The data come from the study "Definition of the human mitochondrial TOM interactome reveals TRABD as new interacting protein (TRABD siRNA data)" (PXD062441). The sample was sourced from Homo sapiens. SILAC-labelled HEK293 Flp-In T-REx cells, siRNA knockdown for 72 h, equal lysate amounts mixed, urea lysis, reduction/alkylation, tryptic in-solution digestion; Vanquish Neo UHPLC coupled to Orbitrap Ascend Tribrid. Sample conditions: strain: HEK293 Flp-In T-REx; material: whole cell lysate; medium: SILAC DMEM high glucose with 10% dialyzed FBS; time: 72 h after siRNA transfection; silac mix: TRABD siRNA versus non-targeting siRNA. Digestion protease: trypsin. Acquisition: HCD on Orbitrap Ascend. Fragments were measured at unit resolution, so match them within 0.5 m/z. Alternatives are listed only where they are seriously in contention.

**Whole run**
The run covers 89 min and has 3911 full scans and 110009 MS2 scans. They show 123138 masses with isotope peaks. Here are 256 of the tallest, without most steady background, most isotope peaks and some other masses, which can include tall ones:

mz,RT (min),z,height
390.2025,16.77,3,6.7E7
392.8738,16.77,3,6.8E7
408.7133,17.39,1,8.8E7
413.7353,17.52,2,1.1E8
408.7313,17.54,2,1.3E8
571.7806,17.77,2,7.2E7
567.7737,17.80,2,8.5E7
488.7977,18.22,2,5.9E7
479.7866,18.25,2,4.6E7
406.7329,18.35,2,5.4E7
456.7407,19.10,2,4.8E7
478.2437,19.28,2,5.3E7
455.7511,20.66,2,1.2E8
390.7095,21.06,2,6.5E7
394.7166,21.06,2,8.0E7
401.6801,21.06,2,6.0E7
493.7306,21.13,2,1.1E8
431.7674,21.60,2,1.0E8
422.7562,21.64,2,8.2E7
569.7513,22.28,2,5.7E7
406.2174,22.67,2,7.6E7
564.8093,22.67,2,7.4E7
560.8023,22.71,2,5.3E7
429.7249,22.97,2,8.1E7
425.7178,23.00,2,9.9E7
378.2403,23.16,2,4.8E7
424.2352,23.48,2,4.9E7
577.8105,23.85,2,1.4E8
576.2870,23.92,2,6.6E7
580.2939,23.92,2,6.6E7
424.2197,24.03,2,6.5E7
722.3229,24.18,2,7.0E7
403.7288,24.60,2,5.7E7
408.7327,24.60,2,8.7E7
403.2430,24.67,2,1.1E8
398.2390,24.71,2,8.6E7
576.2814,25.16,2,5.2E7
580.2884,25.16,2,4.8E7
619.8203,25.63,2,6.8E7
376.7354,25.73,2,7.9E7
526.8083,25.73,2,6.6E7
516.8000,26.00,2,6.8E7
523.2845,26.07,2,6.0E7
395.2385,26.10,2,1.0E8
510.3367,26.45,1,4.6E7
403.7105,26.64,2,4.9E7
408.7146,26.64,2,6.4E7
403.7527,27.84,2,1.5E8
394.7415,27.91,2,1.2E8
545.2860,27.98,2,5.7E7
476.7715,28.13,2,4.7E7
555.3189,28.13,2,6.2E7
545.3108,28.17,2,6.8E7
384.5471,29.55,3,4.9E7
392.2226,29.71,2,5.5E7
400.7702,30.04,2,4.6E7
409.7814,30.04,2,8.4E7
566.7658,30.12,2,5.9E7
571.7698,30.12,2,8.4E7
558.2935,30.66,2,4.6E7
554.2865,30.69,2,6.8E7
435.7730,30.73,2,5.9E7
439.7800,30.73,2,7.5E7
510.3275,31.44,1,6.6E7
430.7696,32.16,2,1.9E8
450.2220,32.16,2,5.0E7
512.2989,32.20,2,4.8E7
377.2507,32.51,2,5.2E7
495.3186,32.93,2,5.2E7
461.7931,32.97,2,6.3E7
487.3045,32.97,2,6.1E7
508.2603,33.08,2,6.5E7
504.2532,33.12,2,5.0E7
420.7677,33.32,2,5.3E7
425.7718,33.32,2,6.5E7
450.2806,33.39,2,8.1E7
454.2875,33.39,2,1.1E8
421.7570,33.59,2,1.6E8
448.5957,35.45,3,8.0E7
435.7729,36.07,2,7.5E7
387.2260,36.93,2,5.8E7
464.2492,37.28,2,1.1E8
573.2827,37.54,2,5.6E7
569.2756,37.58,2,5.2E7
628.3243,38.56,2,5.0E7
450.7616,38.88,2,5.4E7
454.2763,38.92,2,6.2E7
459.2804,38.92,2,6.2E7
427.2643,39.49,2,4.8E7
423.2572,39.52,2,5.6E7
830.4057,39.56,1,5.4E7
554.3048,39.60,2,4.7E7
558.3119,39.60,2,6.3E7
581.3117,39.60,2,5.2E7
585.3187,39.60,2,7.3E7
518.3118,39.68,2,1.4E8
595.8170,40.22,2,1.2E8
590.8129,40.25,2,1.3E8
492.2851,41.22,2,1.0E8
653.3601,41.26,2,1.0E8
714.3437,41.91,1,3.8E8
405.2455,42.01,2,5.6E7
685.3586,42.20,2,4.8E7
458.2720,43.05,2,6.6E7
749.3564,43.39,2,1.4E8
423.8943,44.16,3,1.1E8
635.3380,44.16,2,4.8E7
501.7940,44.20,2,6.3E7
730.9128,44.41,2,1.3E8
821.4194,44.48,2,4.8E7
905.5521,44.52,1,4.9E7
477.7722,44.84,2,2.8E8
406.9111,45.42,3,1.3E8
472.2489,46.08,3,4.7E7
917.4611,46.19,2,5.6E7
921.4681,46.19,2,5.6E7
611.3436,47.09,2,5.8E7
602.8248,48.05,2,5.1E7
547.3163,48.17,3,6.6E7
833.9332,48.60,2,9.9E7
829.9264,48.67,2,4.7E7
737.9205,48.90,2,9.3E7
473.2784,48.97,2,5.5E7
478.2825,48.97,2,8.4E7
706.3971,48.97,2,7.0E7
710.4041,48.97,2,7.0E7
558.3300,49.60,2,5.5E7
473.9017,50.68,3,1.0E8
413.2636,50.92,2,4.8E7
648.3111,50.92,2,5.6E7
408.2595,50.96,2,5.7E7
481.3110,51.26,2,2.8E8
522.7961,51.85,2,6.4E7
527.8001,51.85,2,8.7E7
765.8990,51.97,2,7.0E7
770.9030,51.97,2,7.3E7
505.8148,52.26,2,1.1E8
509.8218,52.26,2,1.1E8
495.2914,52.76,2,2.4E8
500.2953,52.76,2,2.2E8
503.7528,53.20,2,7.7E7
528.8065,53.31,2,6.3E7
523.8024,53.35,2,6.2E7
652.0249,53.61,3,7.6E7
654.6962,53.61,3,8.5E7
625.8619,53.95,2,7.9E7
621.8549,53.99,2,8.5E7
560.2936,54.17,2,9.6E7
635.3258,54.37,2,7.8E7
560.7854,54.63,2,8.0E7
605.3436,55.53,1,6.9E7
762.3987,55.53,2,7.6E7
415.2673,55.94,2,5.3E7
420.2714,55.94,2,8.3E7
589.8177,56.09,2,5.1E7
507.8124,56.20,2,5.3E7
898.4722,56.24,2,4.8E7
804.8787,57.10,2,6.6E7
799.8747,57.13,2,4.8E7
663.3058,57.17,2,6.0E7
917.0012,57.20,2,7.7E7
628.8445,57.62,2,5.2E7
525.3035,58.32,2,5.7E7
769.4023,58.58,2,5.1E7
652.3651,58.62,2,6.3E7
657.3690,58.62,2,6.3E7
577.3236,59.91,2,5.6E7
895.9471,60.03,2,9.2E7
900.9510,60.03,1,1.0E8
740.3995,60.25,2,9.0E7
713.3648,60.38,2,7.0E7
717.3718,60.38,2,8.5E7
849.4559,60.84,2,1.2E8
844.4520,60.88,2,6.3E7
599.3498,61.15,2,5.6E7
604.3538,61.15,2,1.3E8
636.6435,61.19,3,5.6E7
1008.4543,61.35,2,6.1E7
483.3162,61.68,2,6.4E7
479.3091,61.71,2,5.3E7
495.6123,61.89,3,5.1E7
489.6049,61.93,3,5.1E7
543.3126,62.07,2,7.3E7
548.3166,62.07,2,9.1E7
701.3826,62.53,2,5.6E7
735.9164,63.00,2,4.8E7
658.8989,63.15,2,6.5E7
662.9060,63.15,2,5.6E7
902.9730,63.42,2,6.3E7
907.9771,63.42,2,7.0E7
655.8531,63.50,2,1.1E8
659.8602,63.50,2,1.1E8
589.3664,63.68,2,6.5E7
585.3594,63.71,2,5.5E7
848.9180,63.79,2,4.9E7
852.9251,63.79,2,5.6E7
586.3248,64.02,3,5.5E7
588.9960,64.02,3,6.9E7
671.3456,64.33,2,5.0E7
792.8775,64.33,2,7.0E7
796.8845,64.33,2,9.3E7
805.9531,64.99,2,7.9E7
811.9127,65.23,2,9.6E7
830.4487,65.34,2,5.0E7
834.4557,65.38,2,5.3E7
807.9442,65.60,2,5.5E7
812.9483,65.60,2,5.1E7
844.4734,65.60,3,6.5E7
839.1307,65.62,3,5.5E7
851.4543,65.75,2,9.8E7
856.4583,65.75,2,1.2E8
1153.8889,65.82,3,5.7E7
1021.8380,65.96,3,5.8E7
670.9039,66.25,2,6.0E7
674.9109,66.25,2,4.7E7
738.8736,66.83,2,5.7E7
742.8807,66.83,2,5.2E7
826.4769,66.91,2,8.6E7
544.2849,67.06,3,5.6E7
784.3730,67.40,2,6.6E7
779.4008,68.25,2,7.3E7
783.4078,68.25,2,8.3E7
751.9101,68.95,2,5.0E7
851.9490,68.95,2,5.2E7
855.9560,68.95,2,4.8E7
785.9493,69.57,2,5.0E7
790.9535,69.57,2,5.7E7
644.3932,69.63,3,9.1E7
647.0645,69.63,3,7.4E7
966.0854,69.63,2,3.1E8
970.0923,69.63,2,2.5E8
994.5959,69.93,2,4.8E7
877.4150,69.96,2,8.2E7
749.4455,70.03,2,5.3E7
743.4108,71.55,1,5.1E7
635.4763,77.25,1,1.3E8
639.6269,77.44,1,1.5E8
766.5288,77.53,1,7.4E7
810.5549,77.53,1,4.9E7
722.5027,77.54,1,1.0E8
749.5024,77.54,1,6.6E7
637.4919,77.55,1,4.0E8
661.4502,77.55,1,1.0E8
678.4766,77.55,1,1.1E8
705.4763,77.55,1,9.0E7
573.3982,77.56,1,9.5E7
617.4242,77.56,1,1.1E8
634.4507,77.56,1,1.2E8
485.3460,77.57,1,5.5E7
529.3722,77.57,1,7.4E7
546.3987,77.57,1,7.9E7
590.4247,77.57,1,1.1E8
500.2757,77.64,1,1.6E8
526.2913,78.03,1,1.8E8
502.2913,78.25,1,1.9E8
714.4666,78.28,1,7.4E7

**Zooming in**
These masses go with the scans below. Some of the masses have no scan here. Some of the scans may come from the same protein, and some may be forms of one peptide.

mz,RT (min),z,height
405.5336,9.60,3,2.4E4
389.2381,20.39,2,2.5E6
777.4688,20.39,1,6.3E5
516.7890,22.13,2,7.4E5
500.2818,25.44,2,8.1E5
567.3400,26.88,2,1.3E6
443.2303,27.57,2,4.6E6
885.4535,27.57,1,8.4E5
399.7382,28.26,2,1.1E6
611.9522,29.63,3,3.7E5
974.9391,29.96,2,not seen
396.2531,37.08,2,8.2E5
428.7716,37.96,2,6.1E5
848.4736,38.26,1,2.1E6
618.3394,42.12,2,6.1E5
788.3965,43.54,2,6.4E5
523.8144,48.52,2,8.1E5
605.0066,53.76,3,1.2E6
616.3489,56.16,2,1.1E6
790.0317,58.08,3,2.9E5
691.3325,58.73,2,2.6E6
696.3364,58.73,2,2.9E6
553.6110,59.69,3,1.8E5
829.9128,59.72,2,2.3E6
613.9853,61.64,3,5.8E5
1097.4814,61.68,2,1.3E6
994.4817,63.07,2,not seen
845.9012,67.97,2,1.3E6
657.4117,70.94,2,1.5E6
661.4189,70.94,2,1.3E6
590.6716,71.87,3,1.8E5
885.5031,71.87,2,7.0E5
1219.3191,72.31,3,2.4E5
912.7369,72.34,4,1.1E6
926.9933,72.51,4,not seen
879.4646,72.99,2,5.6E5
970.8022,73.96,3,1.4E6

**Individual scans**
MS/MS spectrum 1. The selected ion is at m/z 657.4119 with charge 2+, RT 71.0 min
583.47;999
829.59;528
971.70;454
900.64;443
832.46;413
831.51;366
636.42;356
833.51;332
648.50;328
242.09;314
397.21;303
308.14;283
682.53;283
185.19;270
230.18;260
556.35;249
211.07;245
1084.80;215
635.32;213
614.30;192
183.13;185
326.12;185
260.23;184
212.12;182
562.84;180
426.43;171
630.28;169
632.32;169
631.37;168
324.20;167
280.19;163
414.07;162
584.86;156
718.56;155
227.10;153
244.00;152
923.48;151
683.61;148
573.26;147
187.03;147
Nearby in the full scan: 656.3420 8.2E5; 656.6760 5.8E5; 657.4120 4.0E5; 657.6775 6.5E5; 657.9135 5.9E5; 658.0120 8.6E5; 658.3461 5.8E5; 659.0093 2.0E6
Fragment matches:
  260.23 y(2)
  583.47 y(5)
  682.53 y(6)
  829.59 y(7)
  900.64 y(8)
  971.70 y(9)
  1084.80 y(10)
  230.18 b(2)
  632.32 b(6)
  326.12 b(3)-17
  397.21 b(4)-17
  614.30 b(6)-18
  648.50 prec-18^2
  683.61 y(6) isotope
First choice: QTLAAFVPLLLK
Confidence: 99%
From: Condensin complex subunit 1 (NCAPD2, Q15021)

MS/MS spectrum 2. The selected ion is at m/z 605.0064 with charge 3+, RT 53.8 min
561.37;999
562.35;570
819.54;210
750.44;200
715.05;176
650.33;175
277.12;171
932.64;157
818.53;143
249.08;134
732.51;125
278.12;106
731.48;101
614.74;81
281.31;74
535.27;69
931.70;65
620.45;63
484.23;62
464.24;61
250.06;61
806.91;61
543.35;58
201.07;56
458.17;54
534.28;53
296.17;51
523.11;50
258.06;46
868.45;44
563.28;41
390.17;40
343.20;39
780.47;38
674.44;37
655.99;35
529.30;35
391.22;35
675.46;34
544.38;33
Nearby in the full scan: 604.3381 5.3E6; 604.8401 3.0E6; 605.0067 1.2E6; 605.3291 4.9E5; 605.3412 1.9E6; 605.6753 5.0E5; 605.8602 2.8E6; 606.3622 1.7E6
Fragment matches:
  731.48 y(6)
  523.11 y(9)^2
  614.74 y(11)^2
  650.33 y(12)^2
  715.05 y(13)^2
  750.44 y(14)^2
  201.07 b(2)
  296.17 b(3)-18
  484.23 b(10)-18^2
First choice: EALAEAALESPR(+10.01)PALVR(+10.01)
Confidence: 99%
From: Na(+)/H(+) exchange regulatory cofactor NHE-RF1 (NHERF1, O14745)

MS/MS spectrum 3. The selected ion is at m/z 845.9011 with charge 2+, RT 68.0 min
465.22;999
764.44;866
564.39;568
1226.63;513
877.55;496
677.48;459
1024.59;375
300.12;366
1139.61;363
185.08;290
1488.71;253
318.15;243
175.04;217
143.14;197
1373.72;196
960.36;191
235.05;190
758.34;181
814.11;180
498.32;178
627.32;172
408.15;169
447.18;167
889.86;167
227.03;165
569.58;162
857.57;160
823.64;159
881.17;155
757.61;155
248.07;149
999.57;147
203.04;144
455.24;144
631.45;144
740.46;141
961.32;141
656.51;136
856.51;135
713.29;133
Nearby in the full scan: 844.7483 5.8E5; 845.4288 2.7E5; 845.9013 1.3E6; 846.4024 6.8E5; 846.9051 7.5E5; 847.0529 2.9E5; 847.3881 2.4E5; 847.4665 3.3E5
Fragment matches:
  248.07 y(2)
  408.15 y(3)
  564.39 y(5)
  677.48 y(6)
  764.44 y(7)
  877.55 y(8)
  1024.59 y(9)
  1139.61 y(10)
  1226.63 y(11)
  1373.72 y(12)
  1488.71 y(13)
  203.04 b(2)
  318.15 b(3)
  185.08 b(2)-18
  300.12 b(3)-18
  447.18 b(4)-18
  175.04 a(2)
  465.22 y(4) or b(4)
First choice: TTDFSDFLSIVGC(+57.02)TK
Confidence: 99%
From: Cysteine and histidine-rich domain-containing protein 1 (CHORDC1, Q9UHD1)

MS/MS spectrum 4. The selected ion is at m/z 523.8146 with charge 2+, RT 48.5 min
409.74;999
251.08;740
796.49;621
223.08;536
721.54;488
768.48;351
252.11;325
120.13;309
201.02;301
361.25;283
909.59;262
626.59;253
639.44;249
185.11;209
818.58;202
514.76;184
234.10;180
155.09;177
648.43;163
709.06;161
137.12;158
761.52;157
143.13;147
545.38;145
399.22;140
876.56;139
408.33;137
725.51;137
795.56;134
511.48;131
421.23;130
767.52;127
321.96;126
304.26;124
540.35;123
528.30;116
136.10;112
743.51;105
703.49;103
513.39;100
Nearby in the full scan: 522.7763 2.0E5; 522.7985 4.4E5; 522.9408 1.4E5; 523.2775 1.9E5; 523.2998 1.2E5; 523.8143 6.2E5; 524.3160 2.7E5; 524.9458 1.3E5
Fragment matches:
  155.09 y(1)
  399.22 y(3)
  513.39 y(4)
  725.51 y(6)
  796.49 y(7)
  909.59 y(8)
  251.08 b(2)
  421.23 b(4)
  648.43 b(6)
  795.56 b(7)
  137.12 y(1)-18
  304.26 b(3)-18
  223.08 a(2)
  234.10 y(2)-18 or b(2)-17
  514.76 prec-18^2
  120.13 F immonium
First choice: HLAVLNFPK(+8.01)
Confidence: 99%
From: Origin recognition complex subunit 5 (ORC5, O43913)

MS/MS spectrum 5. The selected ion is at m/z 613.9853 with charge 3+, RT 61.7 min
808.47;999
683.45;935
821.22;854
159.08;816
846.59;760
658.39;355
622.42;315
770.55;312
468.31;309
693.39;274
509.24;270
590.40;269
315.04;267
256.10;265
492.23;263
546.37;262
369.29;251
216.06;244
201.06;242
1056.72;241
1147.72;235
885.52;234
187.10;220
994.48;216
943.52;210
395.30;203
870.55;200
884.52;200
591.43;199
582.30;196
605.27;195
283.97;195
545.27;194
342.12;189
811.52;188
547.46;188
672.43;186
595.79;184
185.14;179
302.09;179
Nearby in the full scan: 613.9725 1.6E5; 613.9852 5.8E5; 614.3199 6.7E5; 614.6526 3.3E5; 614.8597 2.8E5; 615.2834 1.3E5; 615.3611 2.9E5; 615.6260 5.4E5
Fragment matches:
  256.10 y(2)
  369.29 y(3)
  185.14 y(3)^2
  468.31 y(4)
  683.45 y(6)
  846.59 y(7)
  1147.72 y(9)
  395.30 b(3)
  509.24 b(4)
  622.42 b(5)
  693.39 b(6)
  808.47 b(7)
  994.48 b(8)
  492.23 b(4)-17
  605.27 b(5)-17
  159.08 W immonium
First choice: K(+8.01)EENLADWYSQVITK(+8.01)
Confidence: 99%
From: Bifunctional glutamate/proline--tRNA ligase (EPRS1, P07814)

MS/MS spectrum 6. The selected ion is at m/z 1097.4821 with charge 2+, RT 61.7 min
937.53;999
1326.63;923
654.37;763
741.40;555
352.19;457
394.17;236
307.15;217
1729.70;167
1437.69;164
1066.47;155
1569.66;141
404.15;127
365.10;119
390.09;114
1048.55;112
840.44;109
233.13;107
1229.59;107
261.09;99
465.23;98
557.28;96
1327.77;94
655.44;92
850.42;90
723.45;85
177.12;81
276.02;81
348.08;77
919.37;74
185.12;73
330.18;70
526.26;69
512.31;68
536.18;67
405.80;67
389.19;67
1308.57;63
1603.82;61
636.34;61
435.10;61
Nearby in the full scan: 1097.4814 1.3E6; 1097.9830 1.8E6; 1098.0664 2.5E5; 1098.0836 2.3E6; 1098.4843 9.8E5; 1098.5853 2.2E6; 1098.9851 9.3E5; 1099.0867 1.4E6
Fragment matches:
  307.15 y(2)
  394.17 y(3)
  557.28 y(4)
  654.37 y(5)
  741.40 y(6)
  840.44 y(7)
  937.53 y(8)
  1066.47 y(9)
  1229.59 y(10)
  1326.63 y(11)
  1569.66 y(13)
  1729.70 y(14)
  352.19 b(3)
  465.23 b(4)
  636.34 y(5)-18
  919.37 y(8)-18
  1048.55 y(9)-18
  1308.57 y(11)-18
  1437.69 y(12)-17
  850.42 b(7)-18
  177.12 a(2)
  655.44 y(5) isotope
  1327.77 y(11) isotope
First choice: GFFIC(+57.02)DQPYEPVSPYSC(+57.02)K
Confidence: 99%
From: Bifunctional glutamate/proline--tRNA ligase (EPRS1, P07814)

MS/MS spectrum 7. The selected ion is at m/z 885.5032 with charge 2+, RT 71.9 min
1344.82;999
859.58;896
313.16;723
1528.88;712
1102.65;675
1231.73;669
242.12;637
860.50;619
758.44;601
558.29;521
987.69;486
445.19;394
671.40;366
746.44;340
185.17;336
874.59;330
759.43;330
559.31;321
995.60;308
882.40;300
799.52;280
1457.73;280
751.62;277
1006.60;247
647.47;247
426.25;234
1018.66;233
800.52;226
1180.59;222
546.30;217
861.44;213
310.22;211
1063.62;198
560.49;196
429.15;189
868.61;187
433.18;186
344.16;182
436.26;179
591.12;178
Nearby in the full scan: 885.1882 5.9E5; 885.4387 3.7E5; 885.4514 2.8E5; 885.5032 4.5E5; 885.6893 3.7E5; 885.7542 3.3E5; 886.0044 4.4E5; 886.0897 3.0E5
Fragment matches:
  185.17 y(1)
  433.18 y(3)
  546.30 y(4)
  647.47 y(5)
  746.44 y(6)
  874.59 y(7)
  987.69 y(8)
  1102.65 y(9)
  1231.73 y(10)
  1344.82 y(11)
  1457.73 y(12)
  1528.88 y(13)
  242.12 b(2)
  313.16 b(3)
  426.25 b(4)
  1006.60 b(9)-18
  868.61 a(8)
First choice: LQAILEDIQVTLFTR(+10.01)
Confidence: 99%
From: Bifunctional glutamate/proline--tRNA ligase (EPRS1, P07814)

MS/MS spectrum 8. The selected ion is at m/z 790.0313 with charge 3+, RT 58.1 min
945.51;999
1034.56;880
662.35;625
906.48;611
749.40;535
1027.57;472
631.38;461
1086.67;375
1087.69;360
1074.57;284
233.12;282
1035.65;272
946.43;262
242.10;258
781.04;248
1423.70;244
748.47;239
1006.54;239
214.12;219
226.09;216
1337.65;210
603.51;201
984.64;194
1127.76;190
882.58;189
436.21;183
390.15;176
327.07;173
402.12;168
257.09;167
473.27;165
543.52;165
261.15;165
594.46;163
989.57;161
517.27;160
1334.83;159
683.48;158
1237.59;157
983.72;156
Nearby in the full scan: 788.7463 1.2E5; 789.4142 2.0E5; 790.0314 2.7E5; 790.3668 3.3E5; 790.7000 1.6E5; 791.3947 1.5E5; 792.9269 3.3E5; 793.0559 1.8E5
Fragment matches:
  402.12 y(3)
  662.35 y(5)
  749.40 y(6)
  945.51 y(8)
  473.27 y(8)^2
  1074.57 y(9)
  1237.59 y(10)
  631.38 b(5)
  906.48 b(7)
  1034.56 b(8)
  1423.70 b(11)
  1027.57 b(17)^2
  603.51 a(5)
  1006.54 a(8)
  946.43 y(8) isotope
  1035.65 b(8) isotope
First choice: R(+10.01)GFFIC(+57.02)DQPYEPVSPYSC(+57.02)K(+8.01)
Confidence: 99%
From: Bifunctional glutamate/proline--tRNA ligase (EPRS1, P07814)

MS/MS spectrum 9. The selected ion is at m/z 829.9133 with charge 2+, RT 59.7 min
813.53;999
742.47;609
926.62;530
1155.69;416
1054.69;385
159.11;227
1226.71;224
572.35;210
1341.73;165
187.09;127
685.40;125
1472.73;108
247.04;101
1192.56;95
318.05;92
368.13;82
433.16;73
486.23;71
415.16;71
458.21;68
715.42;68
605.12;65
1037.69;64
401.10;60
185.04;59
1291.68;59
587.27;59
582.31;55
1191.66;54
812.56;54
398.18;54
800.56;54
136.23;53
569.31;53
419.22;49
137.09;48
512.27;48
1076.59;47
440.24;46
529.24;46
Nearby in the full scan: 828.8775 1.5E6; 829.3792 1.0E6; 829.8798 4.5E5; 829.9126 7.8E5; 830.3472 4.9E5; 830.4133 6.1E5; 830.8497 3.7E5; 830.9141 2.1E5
Fragment matches:
  185.04 y(1)
  458.21 y(3)
  572.35 y(4)
  685.40 y(5)
  742.47 y(6)
  813.53 y(7)
  926.62 y(8)
  1054.69 y(9)
  1155.69 y(10)
  1226.71 y(11)
  1341.73 y(12)
  1472.73 y(13)
  187.09 b(2)
  318.05 b(3)
  433.16 b(4)
  440.24 y(3)-18
  1037.69 y(9)-17
  569.31 y(10)-18^2
  415.16 b(4)-18
  486.23 b(5)-18
  587.27 b(6)-18
  715.42 b(7)-18
  159.11 a(2)
First choice: SVMDATQIAGLNC(+57.02)LR(+10.01)
Confidence: 99%
From: Heat shock 70 kDa protein 4 (HSPA4, P34932)

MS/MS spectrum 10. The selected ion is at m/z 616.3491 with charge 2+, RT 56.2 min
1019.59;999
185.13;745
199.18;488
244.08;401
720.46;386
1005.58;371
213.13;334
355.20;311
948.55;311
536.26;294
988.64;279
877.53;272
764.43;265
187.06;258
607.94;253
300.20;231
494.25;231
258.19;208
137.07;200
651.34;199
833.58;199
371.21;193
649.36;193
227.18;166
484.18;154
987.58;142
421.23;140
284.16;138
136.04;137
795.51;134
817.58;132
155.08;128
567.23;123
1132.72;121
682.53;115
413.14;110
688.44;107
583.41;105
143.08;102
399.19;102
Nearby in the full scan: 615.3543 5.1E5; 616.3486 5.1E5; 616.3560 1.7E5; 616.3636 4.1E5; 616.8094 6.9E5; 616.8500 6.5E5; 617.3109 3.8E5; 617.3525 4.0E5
Fragment matches:
  244.08 y(2)
  536.26 y(4)
  649.36 y(5)
  720.46 y(6)
  833.58 y(7)
  948.55 y(8)
  1019.59 y(9)
  1132.72 y(10)
  213.13 b(2)
  284.16 b(3)
  399.19 b(4)
  583.41 b(6)
  988.64 b(9)
  227.18 y(2)-17
  355.20 y(3)-18
  494.25 b(5)-18
  185.13 a(2)
  371.21 a(4)
  136.04 Y immonium
First choice: VLADLAIYEPK
Confidence: 99%
From: Large ribosomal subunit protein bL20m (MRPL20, Q9BYC9)

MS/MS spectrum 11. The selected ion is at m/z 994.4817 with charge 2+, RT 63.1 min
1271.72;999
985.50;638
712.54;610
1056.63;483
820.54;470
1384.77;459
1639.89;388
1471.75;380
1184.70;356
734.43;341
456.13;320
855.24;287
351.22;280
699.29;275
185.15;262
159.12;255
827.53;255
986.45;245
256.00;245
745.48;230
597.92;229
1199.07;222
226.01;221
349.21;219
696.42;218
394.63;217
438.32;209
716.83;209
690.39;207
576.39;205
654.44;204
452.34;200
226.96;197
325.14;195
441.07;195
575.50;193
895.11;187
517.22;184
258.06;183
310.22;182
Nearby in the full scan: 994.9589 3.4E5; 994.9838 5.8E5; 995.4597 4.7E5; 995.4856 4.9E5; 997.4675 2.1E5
Fragment matches:
  185.15 y(1)
  712.54 y(6)
  827.53 y(7)
  1056.63 y(10)
  1184.70 y(11)
  1271.72 y(12)
  1384.77 y(13)
  1471.75 y(14)
  1639.89 y(16)
  820.54 y(16)^2
  349.21 b(3)
  517.22 b(5)
  452.34 y(4)-18
  855.24 y(17)-18^2
  699.29 b(7)-18
  576.39 a(6)
First choice: TC(+57.02)SPASLSQASADLEATLR(+10.01)
Confidence: 99%
From: E3 ubiquitin/ISG15 ligase TRIM25 (TRIM25, Q14258)

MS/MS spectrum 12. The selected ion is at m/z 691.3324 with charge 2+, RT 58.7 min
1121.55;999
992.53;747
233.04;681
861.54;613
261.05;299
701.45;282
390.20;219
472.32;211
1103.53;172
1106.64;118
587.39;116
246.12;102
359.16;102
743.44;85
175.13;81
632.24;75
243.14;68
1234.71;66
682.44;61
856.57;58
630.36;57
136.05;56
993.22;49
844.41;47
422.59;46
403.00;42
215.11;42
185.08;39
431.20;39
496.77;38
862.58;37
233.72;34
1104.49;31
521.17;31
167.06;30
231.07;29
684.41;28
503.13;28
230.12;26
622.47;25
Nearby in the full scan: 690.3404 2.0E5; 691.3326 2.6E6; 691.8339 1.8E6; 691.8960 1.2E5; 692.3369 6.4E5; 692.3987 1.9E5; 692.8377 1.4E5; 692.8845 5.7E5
Fragment matches:
  175.13 y(1)
  246.12 y(2)
  359.16 y(3)
  472.32 y(4)
  587.39 y(5)
  701.45 y(6)
  861.54 y(7)
  431.20 y(7)^2
  992.53 y(8)
  496.77 y(8)^2
  1121.55 y(9)
  1234.71 y(10)
  261.05 b(2)
  390.20 b(3)
  521.17 b(4)
  684.41 y(6)-17
  844.41 y(7)-17
  1103.53 y(9)-18
  243.14 b(2)-18
  503.13 b(4)-18
  233.04 a(2)
  682.44 prec-18^2
  862.58 y(7) isotope
First choice: FLEMC(+57.02)NDLLAR
Confidence: 99%
From: Heat shock 70 kDa protein 4 (HSPA4, P34932)

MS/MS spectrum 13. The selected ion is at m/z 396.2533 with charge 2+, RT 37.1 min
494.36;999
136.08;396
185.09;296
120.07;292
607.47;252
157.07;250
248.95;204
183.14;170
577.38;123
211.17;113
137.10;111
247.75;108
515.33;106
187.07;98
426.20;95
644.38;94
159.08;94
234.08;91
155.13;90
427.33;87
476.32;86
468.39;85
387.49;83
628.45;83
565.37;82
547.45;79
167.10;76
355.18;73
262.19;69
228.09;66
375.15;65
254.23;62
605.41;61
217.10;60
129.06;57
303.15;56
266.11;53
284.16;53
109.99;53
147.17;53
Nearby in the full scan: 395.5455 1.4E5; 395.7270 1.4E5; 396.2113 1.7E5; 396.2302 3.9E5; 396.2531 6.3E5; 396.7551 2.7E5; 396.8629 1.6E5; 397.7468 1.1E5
Fragment matches:
  284.16 y(2)
  494.36 y(4)
  247.75 y(4)^2
  607.47 y(5)
  266.11 y(2)-18
  157.07 a(2)
  185.09 b(2) or y(1)
  387.49 prec-18^2
First choice: SPLPIVR(+10.01)
Confidence: 80%
From: Condensin complex subunit 1 (NCAPD2, Q15021), if the peptide is right

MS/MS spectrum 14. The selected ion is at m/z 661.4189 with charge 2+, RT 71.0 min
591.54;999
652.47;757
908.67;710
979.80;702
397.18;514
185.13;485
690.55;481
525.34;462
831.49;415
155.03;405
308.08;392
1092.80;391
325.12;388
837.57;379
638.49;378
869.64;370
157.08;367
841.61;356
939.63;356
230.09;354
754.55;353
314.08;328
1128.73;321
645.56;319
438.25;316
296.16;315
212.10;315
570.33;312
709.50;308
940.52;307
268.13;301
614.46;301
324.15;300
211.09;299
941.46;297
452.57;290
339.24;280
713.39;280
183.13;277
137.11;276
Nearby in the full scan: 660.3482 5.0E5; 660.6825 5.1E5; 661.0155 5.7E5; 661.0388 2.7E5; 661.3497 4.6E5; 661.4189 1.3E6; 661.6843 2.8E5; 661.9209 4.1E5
Relative to scan 1, this peptide measures about 8.01 Da heavier. The peaks in common include that scan's b(2). Moved by the same mass: that scan's y(2) to 268.13, y(5) to 591.54, y(6) to 690.55, y(7) to 837.57, y(8) to 908.67.
Fragment matches:
  155.03 y(1)
  268.13 y(2)
  591.54 y(5)
  690.55 y(6)
  837.57 y(7)
  908.67 y(8)
  979.80 y(9)
  1092.80 y(10)
  230.09 b(2)
  137.11 y(1)-18
  212.10 b(2)-18
  713.39 b(7)-18
  652.47 prec-18^2
First choice: QTLAAFVPLLLK(+8.01)
Confidence: 99%
From: Condensin complex subunit 1 (NCAPD2, Q15021)

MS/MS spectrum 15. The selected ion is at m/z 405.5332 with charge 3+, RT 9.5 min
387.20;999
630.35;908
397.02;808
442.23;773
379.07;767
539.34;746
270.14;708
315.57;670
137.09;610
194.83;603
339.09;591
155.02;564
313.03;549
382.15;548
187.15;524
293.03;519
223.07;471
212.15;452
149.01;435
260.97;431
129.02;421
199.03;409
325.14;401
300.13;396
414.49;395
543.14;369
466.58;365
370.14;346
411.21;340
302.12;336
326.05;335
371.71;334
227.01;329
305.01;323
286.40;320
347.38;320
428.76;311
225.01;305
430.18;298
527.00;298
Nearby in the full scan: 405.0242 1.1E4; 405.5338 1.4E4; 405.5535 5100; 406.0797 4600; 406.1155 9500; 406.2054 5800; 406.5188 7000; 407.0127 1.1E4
Fragment matches:
  313.03 y(2)
  442.23 y(3)
  539.34 y(4)
  382.15 y(6)^2
  387.20 b(7)^2
First choice: EADK(+8.01)SHPEQR(+10.01)
Confidence: 95%
From: Na(+)/H(+) exchange regulatory cofactor NHE-RF1 (NHERF1, O14745)

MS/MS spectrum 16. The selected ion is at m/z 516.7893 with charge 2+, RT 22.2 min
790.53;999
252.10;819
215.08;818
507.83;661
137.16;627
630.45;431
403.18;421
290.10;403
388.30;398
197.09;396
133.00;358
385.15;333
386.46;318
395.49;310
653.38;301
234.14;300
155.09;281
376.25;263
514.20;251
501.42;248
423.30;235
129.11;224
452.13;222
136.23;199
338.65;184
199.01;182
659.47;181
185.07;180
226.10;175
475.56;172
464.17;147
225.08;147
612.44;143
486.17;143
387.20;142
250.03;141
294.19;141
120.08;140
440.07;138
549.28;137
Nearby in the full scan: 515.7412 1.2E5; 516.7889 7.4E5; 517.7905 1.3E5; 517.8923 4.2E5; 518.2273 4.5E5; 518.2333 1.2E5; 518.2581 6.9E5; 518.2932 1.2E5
Fragment matches:
  155.09 y(1)
  252.10 y(2)
  388.30 y(3)
  501.42 y(4)
  630.45 y(5)
  790.53 y(6)
  403.18 b(3)
  137.16 y(1)-18
  234.14 y(2)-18
  612.44 y(5)-18
  225.08 b(2)-18
  385.15 b(3)-18
  514.20 b(4)-18
  215.08 a(2)
  507.83 prec-18^2
First choice: ELC(+57.02)ELK(+8.01)PK(+8.01)
Confidence: 99%
From: Cysteine and histidine-rich domain-containing protein 1 (CHORDC1, Q9UHD1)

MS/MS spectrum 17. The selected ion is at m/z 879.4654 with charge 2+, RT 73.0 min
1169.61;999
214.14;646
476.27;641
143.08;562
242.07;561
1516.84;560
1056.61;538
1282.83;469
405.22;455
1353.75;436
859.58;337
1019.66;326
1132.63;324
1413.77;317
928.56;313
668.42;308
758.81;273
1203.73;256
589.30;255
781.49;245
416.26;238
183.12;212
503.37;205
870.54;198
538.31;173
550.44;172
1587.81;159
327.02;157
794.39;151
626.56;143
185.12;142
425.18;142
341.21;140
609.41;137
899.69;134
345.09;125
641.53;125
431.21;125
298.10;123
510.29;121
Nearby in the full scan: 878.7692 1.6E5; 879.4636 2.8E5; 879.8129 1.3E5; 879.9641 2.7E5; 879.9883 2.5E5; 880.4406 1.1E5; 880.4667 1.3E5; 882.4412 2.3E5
Fragment matches:
  550.44 y(4)
  859.58 y(7)
  1019.66 y(8)
  510.29 y(8)^2
  1132.63 y(9)
  1203.73 y(10)
  1413.77 y(12)
  345.09 b(3)
  626.56 b(6)
  425.18 b(4)-17
  538.31 b(5)-17
  609.41 b(6)-17
  870.54 prec-18^2
First choice: QTDPLALC(+57.02)PLVDLFR
Confidence: 90%
From: Sex comb on midleg-like protein 1 (SCML1, Q9UN30)

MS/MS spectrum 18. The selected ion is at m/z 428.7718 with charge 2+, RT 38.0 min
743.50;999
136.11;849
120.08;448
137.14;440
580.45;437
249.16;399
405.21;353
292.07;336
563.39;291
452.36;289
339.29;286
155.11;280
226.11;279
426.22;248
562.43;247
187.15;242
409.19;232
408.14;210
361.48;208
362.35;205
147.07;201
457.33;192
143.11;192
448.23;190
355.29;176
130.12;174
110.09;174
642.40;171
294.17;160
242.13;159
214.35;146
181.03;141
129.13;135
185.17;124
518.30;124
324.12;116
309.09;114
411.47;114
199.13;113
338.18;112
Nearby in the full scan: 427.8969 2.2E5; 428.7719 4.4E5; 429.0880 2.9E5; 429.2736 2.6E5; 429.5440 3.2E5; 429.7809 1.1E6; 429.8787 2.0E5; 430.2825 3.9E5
Fragment matches:
  155.11 y(1)
  226.11 y(2)
  339.29 y(3)
  452.36 y(4)
  580.45 y(5)
  743.50 y(6)
  405.21 b(3)
  518.30 b(4)
  563.39 y(5)-17
  249.16 a(2)
  136.11 Y immonium
First choice: IYQLLAK(+8.01)
Confidence: 99%
From: Condensin complex subunit 1 (NCAPD2, Q15021)

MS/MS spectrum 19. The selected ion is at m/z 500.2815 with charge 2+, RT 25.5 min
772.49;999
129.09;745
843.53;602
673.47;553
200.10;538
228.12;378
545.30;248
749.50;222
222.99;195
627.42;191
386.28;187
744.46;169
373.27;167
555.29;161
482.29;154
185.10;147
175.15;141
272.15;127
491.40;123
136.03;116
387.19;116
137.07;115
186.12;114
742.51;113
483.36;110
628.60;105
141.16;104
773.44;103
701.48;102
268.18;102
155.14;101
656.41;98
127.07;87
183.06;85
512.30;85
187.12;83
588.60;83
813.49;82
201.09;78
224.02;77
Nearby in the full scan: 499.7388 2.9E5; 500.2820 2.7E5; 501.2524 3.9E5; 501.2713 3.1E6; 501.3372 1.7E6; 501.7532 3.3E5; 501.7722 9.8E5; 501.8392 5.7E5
Fragment matches:
  175.15 y(1)
  373.27 y(3)
  545.30 y(5)
  673.47 y(6)
  772.49 y(7)
  843.53 y(8)
  228.12 b(2)
  512.30 b(5)
  627.42 b(6)
  656.41 y(6)-17
  129.09 a(1)
  200.10 a(2)
  491.40 prec-18^2
  628.60 b(6) isotope
  773.44 y(7) isotope
First choice: (+57.02)-VAVQGDVVR
Confidence: 85%
From: Bifunctional glutamate/proline--tRNA ligase (EPRS1, P07814)

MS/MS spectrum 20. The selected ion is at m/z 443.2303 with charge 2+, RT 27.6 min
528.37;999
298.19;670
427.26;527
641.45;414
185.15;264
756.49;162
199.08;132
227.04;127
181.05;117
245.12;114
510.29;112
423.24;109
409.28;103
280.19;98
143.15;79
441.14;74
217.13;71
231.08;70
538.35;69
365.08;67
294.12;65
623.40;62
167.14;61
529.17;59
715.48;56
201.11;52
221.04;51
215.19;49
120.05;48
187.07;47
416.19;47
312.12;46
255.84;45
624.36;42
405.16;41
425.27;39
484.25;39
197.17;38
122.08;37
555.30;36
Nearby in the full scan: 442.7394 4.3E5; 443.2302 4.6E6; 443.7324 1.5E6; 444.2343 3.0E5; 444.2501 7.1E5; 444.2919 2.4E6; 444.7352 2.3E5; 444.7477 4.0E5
Fragment matches:
  185.15 y(1)
  298.19 y(2)
  427.26 y(3)
  528.37 y(4)
  641.45 y(5)
  756.49 y(6)
  245.12 b(2)
  167.14 y(1)-18
  280.19 y(2)-18
  409.28 y(3)-18
  510.29 y(4)-18
  623.40 y(5)-18
  227.04 b(2)-18
  441.14 b(4)-18
  217.13 a(2)
First choice: EDLTEIR(+10.01)
Confidence: 99%
From: Large ribosomal subunit protein uL10 (RPLP0, P05388) (or a close relative)

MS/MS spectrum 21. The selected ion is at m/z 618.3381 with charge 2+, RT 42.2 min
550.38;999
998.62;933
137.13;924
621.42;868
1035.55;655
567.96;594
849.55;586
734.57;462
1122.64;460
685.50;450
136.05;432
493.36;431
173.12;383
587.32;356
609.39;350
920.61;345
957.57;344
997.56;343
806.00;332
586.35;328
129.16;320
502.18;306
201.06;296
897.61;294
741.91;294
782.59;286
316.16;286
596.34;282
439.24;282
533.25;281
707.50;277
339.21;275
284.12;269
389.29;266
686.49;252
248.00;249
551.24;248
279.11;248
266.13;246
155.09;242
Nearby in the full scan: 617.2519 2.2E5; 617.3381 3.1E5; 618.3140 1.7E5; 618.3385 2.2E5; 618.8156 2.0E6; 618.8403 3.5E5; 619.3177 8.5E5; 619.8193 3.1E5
Fragment matches:
  155.09 y(1)
  493.36 y(4)
  550.38 y(5)
  621.42 y(6)
  734.57 y(7)
  849.55 y(8)
  920.61 y(9)
  1035.55 y(10)
  1122.64 y(11)
  201.06 b(2)
  316.16 b(3)
  502.18 b(5)
  137.13 y(1)-18
  266.13 y(2)-17
  173.12 a(2)
  609.39 prec-18^2
  551.24 y(5) isotope
First choice: LSDADLAGPLQK(+8.01)
Confidence: 99%
From: Condensin complex subunit 1 (NCAPD2, Q15021)

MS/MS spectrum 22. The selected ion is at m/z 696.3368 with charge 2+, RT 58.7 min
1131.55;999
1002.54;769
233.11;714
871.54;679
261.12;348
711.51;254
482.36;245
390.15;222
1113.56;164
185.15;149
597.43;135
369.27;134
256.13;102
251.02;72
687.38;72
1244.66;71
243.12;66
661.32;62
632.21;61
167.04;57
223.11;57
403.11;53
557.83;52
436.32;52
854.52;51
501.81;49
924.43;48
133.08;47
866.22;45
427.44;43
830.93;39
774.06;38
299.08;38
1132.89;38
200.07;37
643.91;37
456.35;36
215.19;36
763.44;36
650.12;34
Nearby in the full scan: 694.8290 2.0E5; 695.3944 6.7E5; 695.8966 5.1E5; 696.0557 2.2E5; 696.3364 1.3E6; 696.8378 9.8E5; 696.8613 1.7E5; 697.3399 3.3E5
Compared with scan 12, this peptide measures about 10.01 Da heavier. Recurring here: scan 12's b(2) and b(3). Shifted by that mass: that scan's y(1) to 185.15, y(2) to 256.13, y(3) to 369.27, y(4) to 482.36, y(5) to 597.43.
Fragment matches:
  185.15 y(1)
  256.13 y(2)
  369.27 y(3)
  482.36 y(4)
  597.43 y(5)
  711.51 y(6)
  871.54 y(7)
  436.32 y(7)^2
  1002.54 y(8)
  501.81 y(8)^2
  1131.55 y(9)
  1244.66 y(10)
  261.12 b(2)
  390.15 b(3)
  854.52 y(7)-17
  1113.56 y(9)-18
  243.12 b(2)-18
  233.11 a(2)
  687.38 prec-18^2
First choice: FLEMC(+57.02)NDLLAR(+10.01)
Confidence: 99%
From: Heat shock 70 kDa protein 4 (HSPA4, P34932)

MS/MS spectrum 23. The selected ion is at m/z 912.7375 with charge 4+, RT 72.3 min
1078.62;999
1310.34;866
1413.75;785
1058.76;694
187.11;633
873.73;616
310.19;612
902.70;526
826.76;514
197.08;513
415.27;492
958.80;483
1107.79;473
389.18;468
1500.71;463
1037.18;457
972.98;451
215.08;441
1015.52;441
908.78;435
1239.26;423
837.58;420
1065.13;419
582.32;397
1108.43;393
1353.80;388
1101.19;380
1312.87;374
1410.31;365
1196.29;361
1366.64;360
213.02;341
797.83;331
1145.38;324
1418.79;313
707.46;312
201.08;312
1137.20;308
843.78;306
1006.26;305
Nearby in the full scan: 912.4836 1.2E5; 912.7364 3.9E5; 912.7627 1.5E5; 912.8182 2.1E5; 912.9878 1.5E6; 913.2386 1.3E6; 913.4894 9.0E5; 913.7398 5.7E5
Fragment matches:
  389.18 y(3)
  1418.79 y(12)
  1101.19 y(20)^2
  1312.87 y(25)^2
  1078.62 y(30)^3
  1107.79 y(31)^3
  1145.38 y(32)^3
  215.08 b(2)
  415.27 b(4)
  197.08 b(2)-18
  310.19 b(3)-18
  187.11 a(2)
First choice: LTISPDYAYGATGHPGIIPPHATLVFDVELLKLE
Confidence: 90%
From: Peptidyl-prolyl cis-trans isomerase FKBP1A (FKBP1A, P62942) (or a close relative)

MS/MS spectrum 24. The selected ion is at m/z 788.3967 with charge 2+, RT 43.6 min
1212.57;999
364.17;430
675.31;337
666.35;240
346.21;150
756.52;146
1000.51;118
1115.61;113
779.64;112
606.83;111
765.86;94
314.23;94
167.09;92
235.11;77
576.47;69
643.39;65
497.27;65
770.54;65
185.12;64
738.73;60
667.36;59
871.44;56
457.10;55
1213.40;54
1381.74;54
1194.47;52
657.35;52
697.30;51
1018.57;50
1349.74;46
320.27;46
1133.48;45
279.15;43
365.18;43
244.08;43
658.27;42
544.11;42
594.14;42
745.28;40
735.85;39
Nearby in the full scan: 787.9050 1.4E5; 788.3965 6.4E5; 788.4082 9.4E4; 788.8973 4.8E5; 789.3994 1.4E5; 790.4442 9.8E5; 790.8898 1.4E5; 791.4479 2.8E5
Fragment matches:
  185.12 y(1)
  314.23 y(2)
  643.39 y(5)
  756.52 y(6)
  871.44 y(7)
  1000.51 y(8)
  1212.57 y(10)
  606.83 y(10)^2
  1349.74 y(11)
  675.31 y(11)^2
  364.17 b(3)
  576.47 b(5)
  1133.48 b(10)
  167.09 y(1)-18
  666.35 y(11)-18^2
  346.21 b(3)-18
  1115.61 y(9) or b(10)-18
  779.64 prec-18^2
  365.18 b(3) isotope
  1213.40 y(10) isotope
First choice: LIHPDEDISLEER(+10.01)
Confidence: 99%
From: BUB3-interacting and GLEBS motif-containing protein ZNF207 (ZNF207, O43670)

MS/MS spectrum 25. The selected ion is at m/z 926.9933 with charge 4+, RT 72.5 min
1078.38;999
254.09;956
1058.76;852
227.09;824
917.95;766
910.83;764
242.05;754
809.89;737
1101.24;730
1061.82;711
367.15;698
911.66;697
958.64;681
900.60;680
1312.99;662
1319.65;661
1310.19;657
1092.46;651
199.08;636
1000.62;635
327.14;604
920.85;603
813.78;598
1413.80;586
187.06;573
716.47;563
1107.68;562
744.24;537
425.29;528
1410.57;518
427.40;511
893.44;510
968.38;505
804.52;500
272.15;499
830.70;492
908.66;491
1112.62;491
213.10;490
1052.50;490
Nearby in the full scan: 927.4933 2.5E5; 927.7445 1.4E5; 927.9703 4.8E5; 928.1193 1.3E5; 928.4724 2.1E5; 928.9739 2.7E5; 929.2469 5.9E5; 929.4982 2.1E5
Fragment matches:
  744.24 y(6)
  958.64 y(8)
  1052.50 y(19)^2
  1101.24 y(20)^2
  1312.99 y(25)^2
  1107.68 y(31)^3
  272.15 b(2)
First choice: (+57.02)-LTISPDYAYGATGHPGIIPPHATLVFDVELLKLE
Confidence: 35%
From: Peptidyl-prolyl cis-trans isomerase FKBP1A (FKBP1A, P62942) (or a close relative), if the peptide is right

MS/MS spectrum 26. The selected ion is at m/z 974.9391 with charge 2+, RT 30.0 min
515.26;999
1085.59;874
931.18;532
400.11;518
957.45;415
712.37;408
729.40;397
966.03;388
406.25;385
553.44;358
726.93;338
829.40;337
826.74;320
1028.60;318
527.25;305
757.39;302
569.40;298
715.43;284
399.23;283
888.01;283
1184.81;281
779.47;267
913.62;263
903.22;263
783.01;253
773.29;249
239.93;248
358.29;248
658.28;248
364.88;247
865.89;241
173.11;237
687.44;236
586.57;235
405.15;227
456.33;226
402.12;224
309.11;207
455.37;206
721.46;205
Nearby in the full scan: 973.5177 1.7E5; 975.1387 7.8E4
Fragment matches:
  402.12 y(3)
  515.26 y(4)
  715.43 y(6)
  829.40 y(7)
  957.45 y(8)
  1028.60 y(9)
  1085.59 y(10)
  1184.81 y(11)
  399.23 b(3)-18
  400.11 b(3)-17
  966.03 prec-18^2
First choice: QC(+57.02)QC(+57.02)TSVGAQNTVIC(+57.02)SK(+8.01)
Confidence: 99%
From: Epithelial cell adhesion molecule (EPCAM, P16422)

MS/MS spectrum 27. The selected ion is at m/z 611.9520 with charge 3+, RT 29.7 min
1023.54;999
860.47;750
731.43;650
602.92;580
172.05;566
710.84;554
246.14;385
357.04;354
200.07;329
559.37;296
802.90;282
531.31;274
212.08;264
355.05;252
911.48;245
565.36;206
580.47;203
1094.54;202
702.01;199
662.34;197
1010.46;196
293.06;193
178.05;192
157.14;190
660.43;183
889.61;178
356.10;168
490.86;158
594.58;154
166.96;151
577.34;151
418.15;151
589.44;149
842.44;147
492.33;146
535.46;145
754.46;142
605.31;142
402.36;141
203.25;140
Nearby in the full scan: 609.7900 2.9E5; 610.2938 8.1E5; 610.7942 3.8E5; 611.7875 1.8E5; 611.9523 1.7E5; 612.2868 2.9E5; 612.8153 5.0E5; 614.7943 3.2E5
Fragment matches:
  565.36 y(4)
  911.48 y(7)
  1010.46 y(8)
  605.31 y(10)^2
  710.84 y(12)^2
  754.46 y(13)^2
  802.90 y(14)^2
  559.37 y(15)^3
  702.01 y(12)-18^2
  212.08 b(3)-18
  662.34 y(11)^2 or y(5)-18
First choice: ASAPSPNAQVAC(+57.02)DHC(+57.02)LK(+8.01)
Confidence: 99%
From: E3 ubiquitin/ISG15 ligase TRIM25 (TRIM25, Q14258)

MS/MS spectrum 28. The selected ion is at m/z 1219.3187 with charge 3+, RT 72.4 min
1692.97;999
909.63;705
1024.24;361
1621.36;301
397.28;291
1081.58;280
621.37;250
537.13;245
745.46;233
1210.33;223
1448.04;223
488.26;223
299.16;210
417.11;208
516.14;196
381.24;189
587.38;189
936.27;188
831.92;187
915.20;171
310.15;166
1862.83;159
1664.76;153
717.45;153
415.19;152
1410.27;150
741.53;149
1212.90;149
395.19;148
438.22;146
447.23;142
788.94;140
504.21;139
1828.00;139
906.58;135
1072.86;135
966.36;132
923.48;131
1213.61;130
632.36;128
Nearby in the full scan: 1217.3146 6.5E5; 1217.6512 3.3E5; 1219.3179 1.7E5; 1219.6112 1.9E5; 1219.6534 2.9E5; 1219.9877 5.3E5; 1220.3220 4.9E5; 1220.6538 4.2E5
Fragment matches:
  397.28 y(3)
  966.36 y(8)
  1212.90 y(10)
  1621.36 y(30)^2
  1664.76 y(31)^2
  415.19 b(4)
  1024.24 b(9)
  1081.58 b(10)
  1828.00 b(18)
  936.27 b(27)^3
  310.15 b(3)-18
First choice: LTISPDYAYGATGHPGIIPPHATLVFDVELLK(+8.01)LE
Confidence: 90%
From: Peptidyl-prolyl cis-trans isomerase FKBP1A (FKBP1A, P62942) (or a close relative)

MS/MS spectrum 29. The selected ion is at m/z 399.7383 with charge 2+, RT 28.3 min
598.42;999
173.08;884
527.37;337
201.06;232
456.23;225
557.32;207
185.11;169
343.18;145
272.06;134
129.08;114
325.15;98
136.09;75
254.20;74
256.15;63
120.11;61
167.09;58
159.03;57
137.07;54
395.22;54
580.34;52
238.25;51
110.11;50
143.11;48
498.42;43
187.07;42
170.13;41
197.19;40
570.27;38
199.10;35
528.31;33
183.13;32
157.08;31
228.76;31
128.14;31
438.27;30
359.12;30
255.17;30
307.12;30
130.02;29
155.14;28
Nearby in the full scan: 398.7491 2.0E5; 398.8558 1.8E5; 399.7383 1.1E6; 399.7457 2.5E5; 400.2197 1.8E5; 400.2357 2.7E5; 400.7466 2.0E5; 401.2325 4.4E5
Fragment matches:
  185.11 y(1)
  527.37 y(5)
  598.42 y(6)
  201.06 b(2)
  167.09 y(1)-18
  580.34 y(6)-18
  183.13 b(2)-18
  173.08 a(2)
  272.06 y(2) or b(3)
  325.15 b(4)-18 or y(3)-18
  343.18 y(3) or b(4)
  456.23 y(4) or b(5)
  528.31 y(5) isotope
First choice: SLAALASR(+10.01)
Confidence: 99%
From: Large ribosomal subunit protein bL20m (MRPL20, Q9BYC9)

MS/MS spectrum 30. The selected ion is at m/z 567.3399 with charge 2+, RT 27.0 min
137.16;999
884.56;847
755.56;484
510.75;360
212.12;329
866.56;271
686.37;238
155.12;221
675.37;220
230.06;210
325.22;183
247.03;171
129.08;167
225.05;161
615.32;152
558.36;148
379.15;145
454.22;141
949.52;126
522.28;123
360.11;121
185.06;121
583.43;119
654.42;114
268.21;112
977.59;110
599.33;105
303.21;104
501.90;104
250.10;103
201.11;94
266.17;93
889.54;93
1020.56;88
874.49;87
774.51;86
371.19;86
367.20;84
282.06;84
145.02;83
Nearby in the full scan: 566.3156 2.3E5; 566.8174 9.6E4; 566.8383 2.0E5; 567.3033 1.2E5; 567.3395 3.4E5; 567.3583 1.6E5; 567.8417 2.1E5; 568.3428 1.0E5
Fragment matches:
  155.12 y(1)
  268.21 y(2)
  367.20 y(3)
  454.22 y(4)
  583.43 y(5)
  654.42 y(6)
  755.56 y(7)
  884.56 y(8)
  1020.56 y(9)
  510.75 y(9)^2
  250.10 b(2)
  379.15 b(3)
  866.56 b(8)
  137.16 y(1)-18
  558.36 prec-18^2
First choice: LK(+8.01)ETAESVLK(+8.01)
Confidence: 99%
From: Heat shock 70 kDa protein 4 (HSPA4, P34932)

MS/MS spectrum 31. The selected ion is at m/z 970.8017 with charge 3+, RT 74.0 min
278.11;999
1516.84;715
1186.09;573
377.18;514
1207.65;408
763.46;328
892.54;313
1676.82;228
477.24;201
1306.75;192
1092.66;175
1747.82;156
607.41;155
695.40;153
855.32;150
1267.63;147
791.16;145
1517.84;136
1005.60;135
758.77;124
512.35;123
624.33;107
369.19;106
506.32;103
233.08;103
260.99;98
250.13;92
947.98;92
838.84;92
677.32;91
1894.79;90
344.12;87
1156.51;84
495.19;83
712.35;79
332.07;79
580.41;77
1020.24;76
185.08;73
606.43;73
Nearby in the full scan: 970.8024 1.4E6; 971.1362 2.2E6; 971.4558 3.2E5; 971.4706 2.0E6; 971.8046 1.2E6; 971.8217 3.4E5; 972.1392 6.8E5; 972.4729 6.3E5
Fragment matches:
  369.19 y(3)
  506.32 y(4)
  607.41 y(5)
  763.46 y(7)
  892.54 y(8)
  1005.60 y(9)
  1092.66 y(10)
  1207.65 y(11)
  1306.75 y(12)
  1516.84 y(14)
  1676.82 y(15)
  838.84 y(15)^2
  1747.82 y(16)
  947.98 y(17)^2
  1186.09 y(21)^2
  791.16 y(21)^3
  1267.63 y(22)^2
  278.11 b(2)
  377.18 b(3)
  250.13 a(2)
  512.35 a(4)
  758.77 y(20)^3 or y(14)^2
  1517.84 y(14) isotope
First choice: YNVYPTYDFAC(+57.02)PIVDSIEGVTHALR(+10.01)
Confidence: 99%
From: Bifunctional glutamate/proline--tRNA ligase (EPRS1, P07814)

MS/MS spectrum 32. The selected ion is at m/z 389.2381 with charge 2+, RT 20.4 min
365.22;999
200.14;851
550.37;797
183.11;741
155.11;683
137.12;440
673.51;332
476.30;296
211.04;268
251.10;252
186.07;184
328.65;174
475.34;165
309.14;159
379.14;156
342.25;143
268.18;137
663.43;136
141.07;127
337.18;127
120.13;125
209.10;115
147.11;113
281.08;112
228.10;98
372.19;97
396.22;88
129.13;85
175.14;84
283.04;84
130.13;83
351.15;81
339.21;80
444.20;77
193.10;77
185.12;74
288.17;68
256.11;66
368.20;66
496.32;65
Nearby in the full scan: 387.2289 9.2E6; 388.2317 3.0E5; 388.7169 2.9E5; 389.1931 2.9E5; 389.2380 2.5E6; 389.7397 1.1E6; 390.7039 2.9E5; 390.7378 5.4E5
Fragment matches:
  155.11 y(1)
  268.18 y(2)
  365.22 y(3)
  550.37 y(5)
  663.43 y(6)
  228.10 b(2)
  137.12 y(1)-18
  476.30 y(4)-17
  211.04 b(2)-17
  396.22 b(4)-17
  200.14 a(2)
First choice: NLGQPIK(+8.01)
Confidence: 99%
From: Heat shock 70 kDa protein 4 (HSPA4, P34932)

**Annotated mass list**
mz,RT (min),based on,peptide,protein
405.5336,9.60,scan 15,EADK(+8.01)SHPEQR(+10.01),NHERF1
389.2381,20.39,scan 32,NLGQPIK(+8.01),HSPA4
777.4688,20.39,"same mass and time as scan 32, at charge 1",NLGQPIK(+8.01),HSPA4
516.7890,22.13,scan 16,ELC(+57.02)ELK(+8.01)PK(+8.01),CHORDC1
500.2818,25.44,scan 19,(+57.02)-VAVQGDVVR,EPRS1
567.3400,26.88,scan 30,LK(+8.01)ETAESVLK(+8.01),HSPA4
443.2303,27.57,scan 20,EDLTEIR(+10.01),RPLP0 (or a close relative)
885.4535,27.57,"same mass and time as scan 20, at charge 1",EDLTEIR(+10.01),RPLP0 (or a close relative)
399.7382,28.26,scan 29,SLAALASR(+10.01),MRPL20
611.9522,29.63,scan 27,ASAPSPNAQVAC(+57.02)DHC(+57.02)LK(+8.01),TRIM25
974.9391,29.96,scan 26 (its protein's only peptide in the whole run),QC(+57.02)QC(+57.02)TSVGAQNTVIC(+57.02)SK(+8.01),EPCAM (rests on one peptide)
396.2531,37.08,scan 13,SPLPIVR(+10.01) (uncertain),"NCAPD2, if the peptide is right"
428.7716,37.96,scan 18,IYQLLAK(+8.01),NCAPD2
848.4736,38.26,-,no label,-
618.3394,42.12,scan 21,LSDADLAGPLQK(+8.01),NCAPD2
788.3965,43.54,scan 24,LIHPDEDISLEER(+10.01),ZNF207
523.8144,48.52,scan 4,HLAVLNFPK(+8.01),ORC5
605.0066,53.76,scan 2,EALAEAALESPR(+10.01)PALVR(+10.01),NHERF1
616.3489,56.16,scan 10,VLADLAIYEPK,MRPL20
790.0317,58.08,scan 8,R(+10.01)GFFIC(+57.02)DQPYEPVSPYSC(+57.02)K(+8.01),EPRS1
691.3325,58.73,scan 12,FLEMC(+57.02)NDLLAR,HSPA4
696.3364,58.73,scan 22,FLEMC(+57.02)NDLLAR(+10.01),HSPA4
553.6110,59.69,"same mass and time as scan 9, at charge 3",SVMDATQIAGLNC(+57.02)LR(+10.01),HSPA4
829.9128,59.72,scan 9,SVMDATQIAGLNC(+57.02)LR(+10.01),HSPA4
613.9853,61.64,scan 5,K(+8.01)EENLADWYSQVITK(+8.01),EPRS1
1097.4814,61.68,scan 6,GFFIC(+57.02)DQPYEPVSPYSC(+57.02)K,EPRS1
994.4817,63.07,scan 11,TC(+57.02)SPASLSQASADLEATLR(+10.01),TRIM25
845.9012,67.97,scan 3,TTDFSDFLSIVGC(+57.02)TK,CHORDC1
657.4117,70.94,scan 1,QTLAAFVPLLLK,NCAPD2
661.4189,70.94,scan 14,QTLAAFVPLLLK(+8.01),NCAPD2
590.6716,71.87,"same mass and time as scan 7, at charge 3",LQAILEDIQVTLFTR(+10.01),EPRS1
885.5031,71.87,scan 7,LQAILEDIQVTLFTR(+10.01),EPRS1
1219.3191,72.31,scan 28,LTISPDYAYGATGHPGIIPPHATLVFDVELLK(+8.01)LE,FKBP1A (or a close relative)
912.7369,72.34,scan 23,LTISPDYAYGATGHPGIIPPHATLVFDVELLKLE,FKBP1A (or a close relative)
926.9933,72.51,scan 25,(+57.02)-LTISPDYAYGATGHPGIIPPHATLVFDVELLKLE (only a guess),"FKBP1A (or a close relative), if the peptide is right"
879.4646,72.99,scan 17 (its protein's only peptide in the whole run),QTDPLALC(+57.02)PLVDLFR,SCML1 (rests on one peptide)
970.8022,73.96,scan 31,YNVYPTYDFAC(+57.02)PIVDSIEGVTHALR(+10.01),EPRS1

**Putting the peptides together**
- Scans 1, 14, 18 and 21: 3 peptides of Condensin complex subunit 1 (NCAPD2, Q15021). These scans cover residues 441-452, 520-526 and 1009-1020 of its 1401 residues. Scan 13 may belong here too.
- Scans 2 and 15: 2 peptides of Na(+)/H(+) exchange regulatory cofactor NHE-RF1 (NHERF1, O14745). These scans cover residues 139-148 and 271-287 of its 358 residues.
- Scans 3 and 16: 2 peptides of Cysteine and histidine-rich domain-containing protein 1 (CHORDC1, Q9UHD1). These scans cover residues 47-61 and 84-91 of its 332 residues.
- Scans 5, 6, 7, 8, 19 and 31: 6 peptides of Bifunctional glutamate/proline--tRNA ligase (EPRS1, P07814). These scans cover residues 371-395, 675-693, 757-765, 1020-1034 and 1401-1415 of its 1512 residues.
- Scans 9, 12, 22, 30 and 32: 4 peptides of Heat shock 70 kDa protein 4 (HSPA4, P34932). These scans cover residues 125-134, 155-169, 306-316 and 680-686 of its 840 residues.
- Scans 10 and 29: 2 peptides of Large ribosomal subunit protein bL20m (MRPL20, Q9BYC9). These scans cover residues 101-111 and 115-122 of its 149 residues.
- Scans 11 and 27: 2 peptides of E3 ubiquitin/ISG15 ligase TRIM25 (TRIM25, Q14258). These scans cover residues 96-112 and 185-203 of its 630 residues.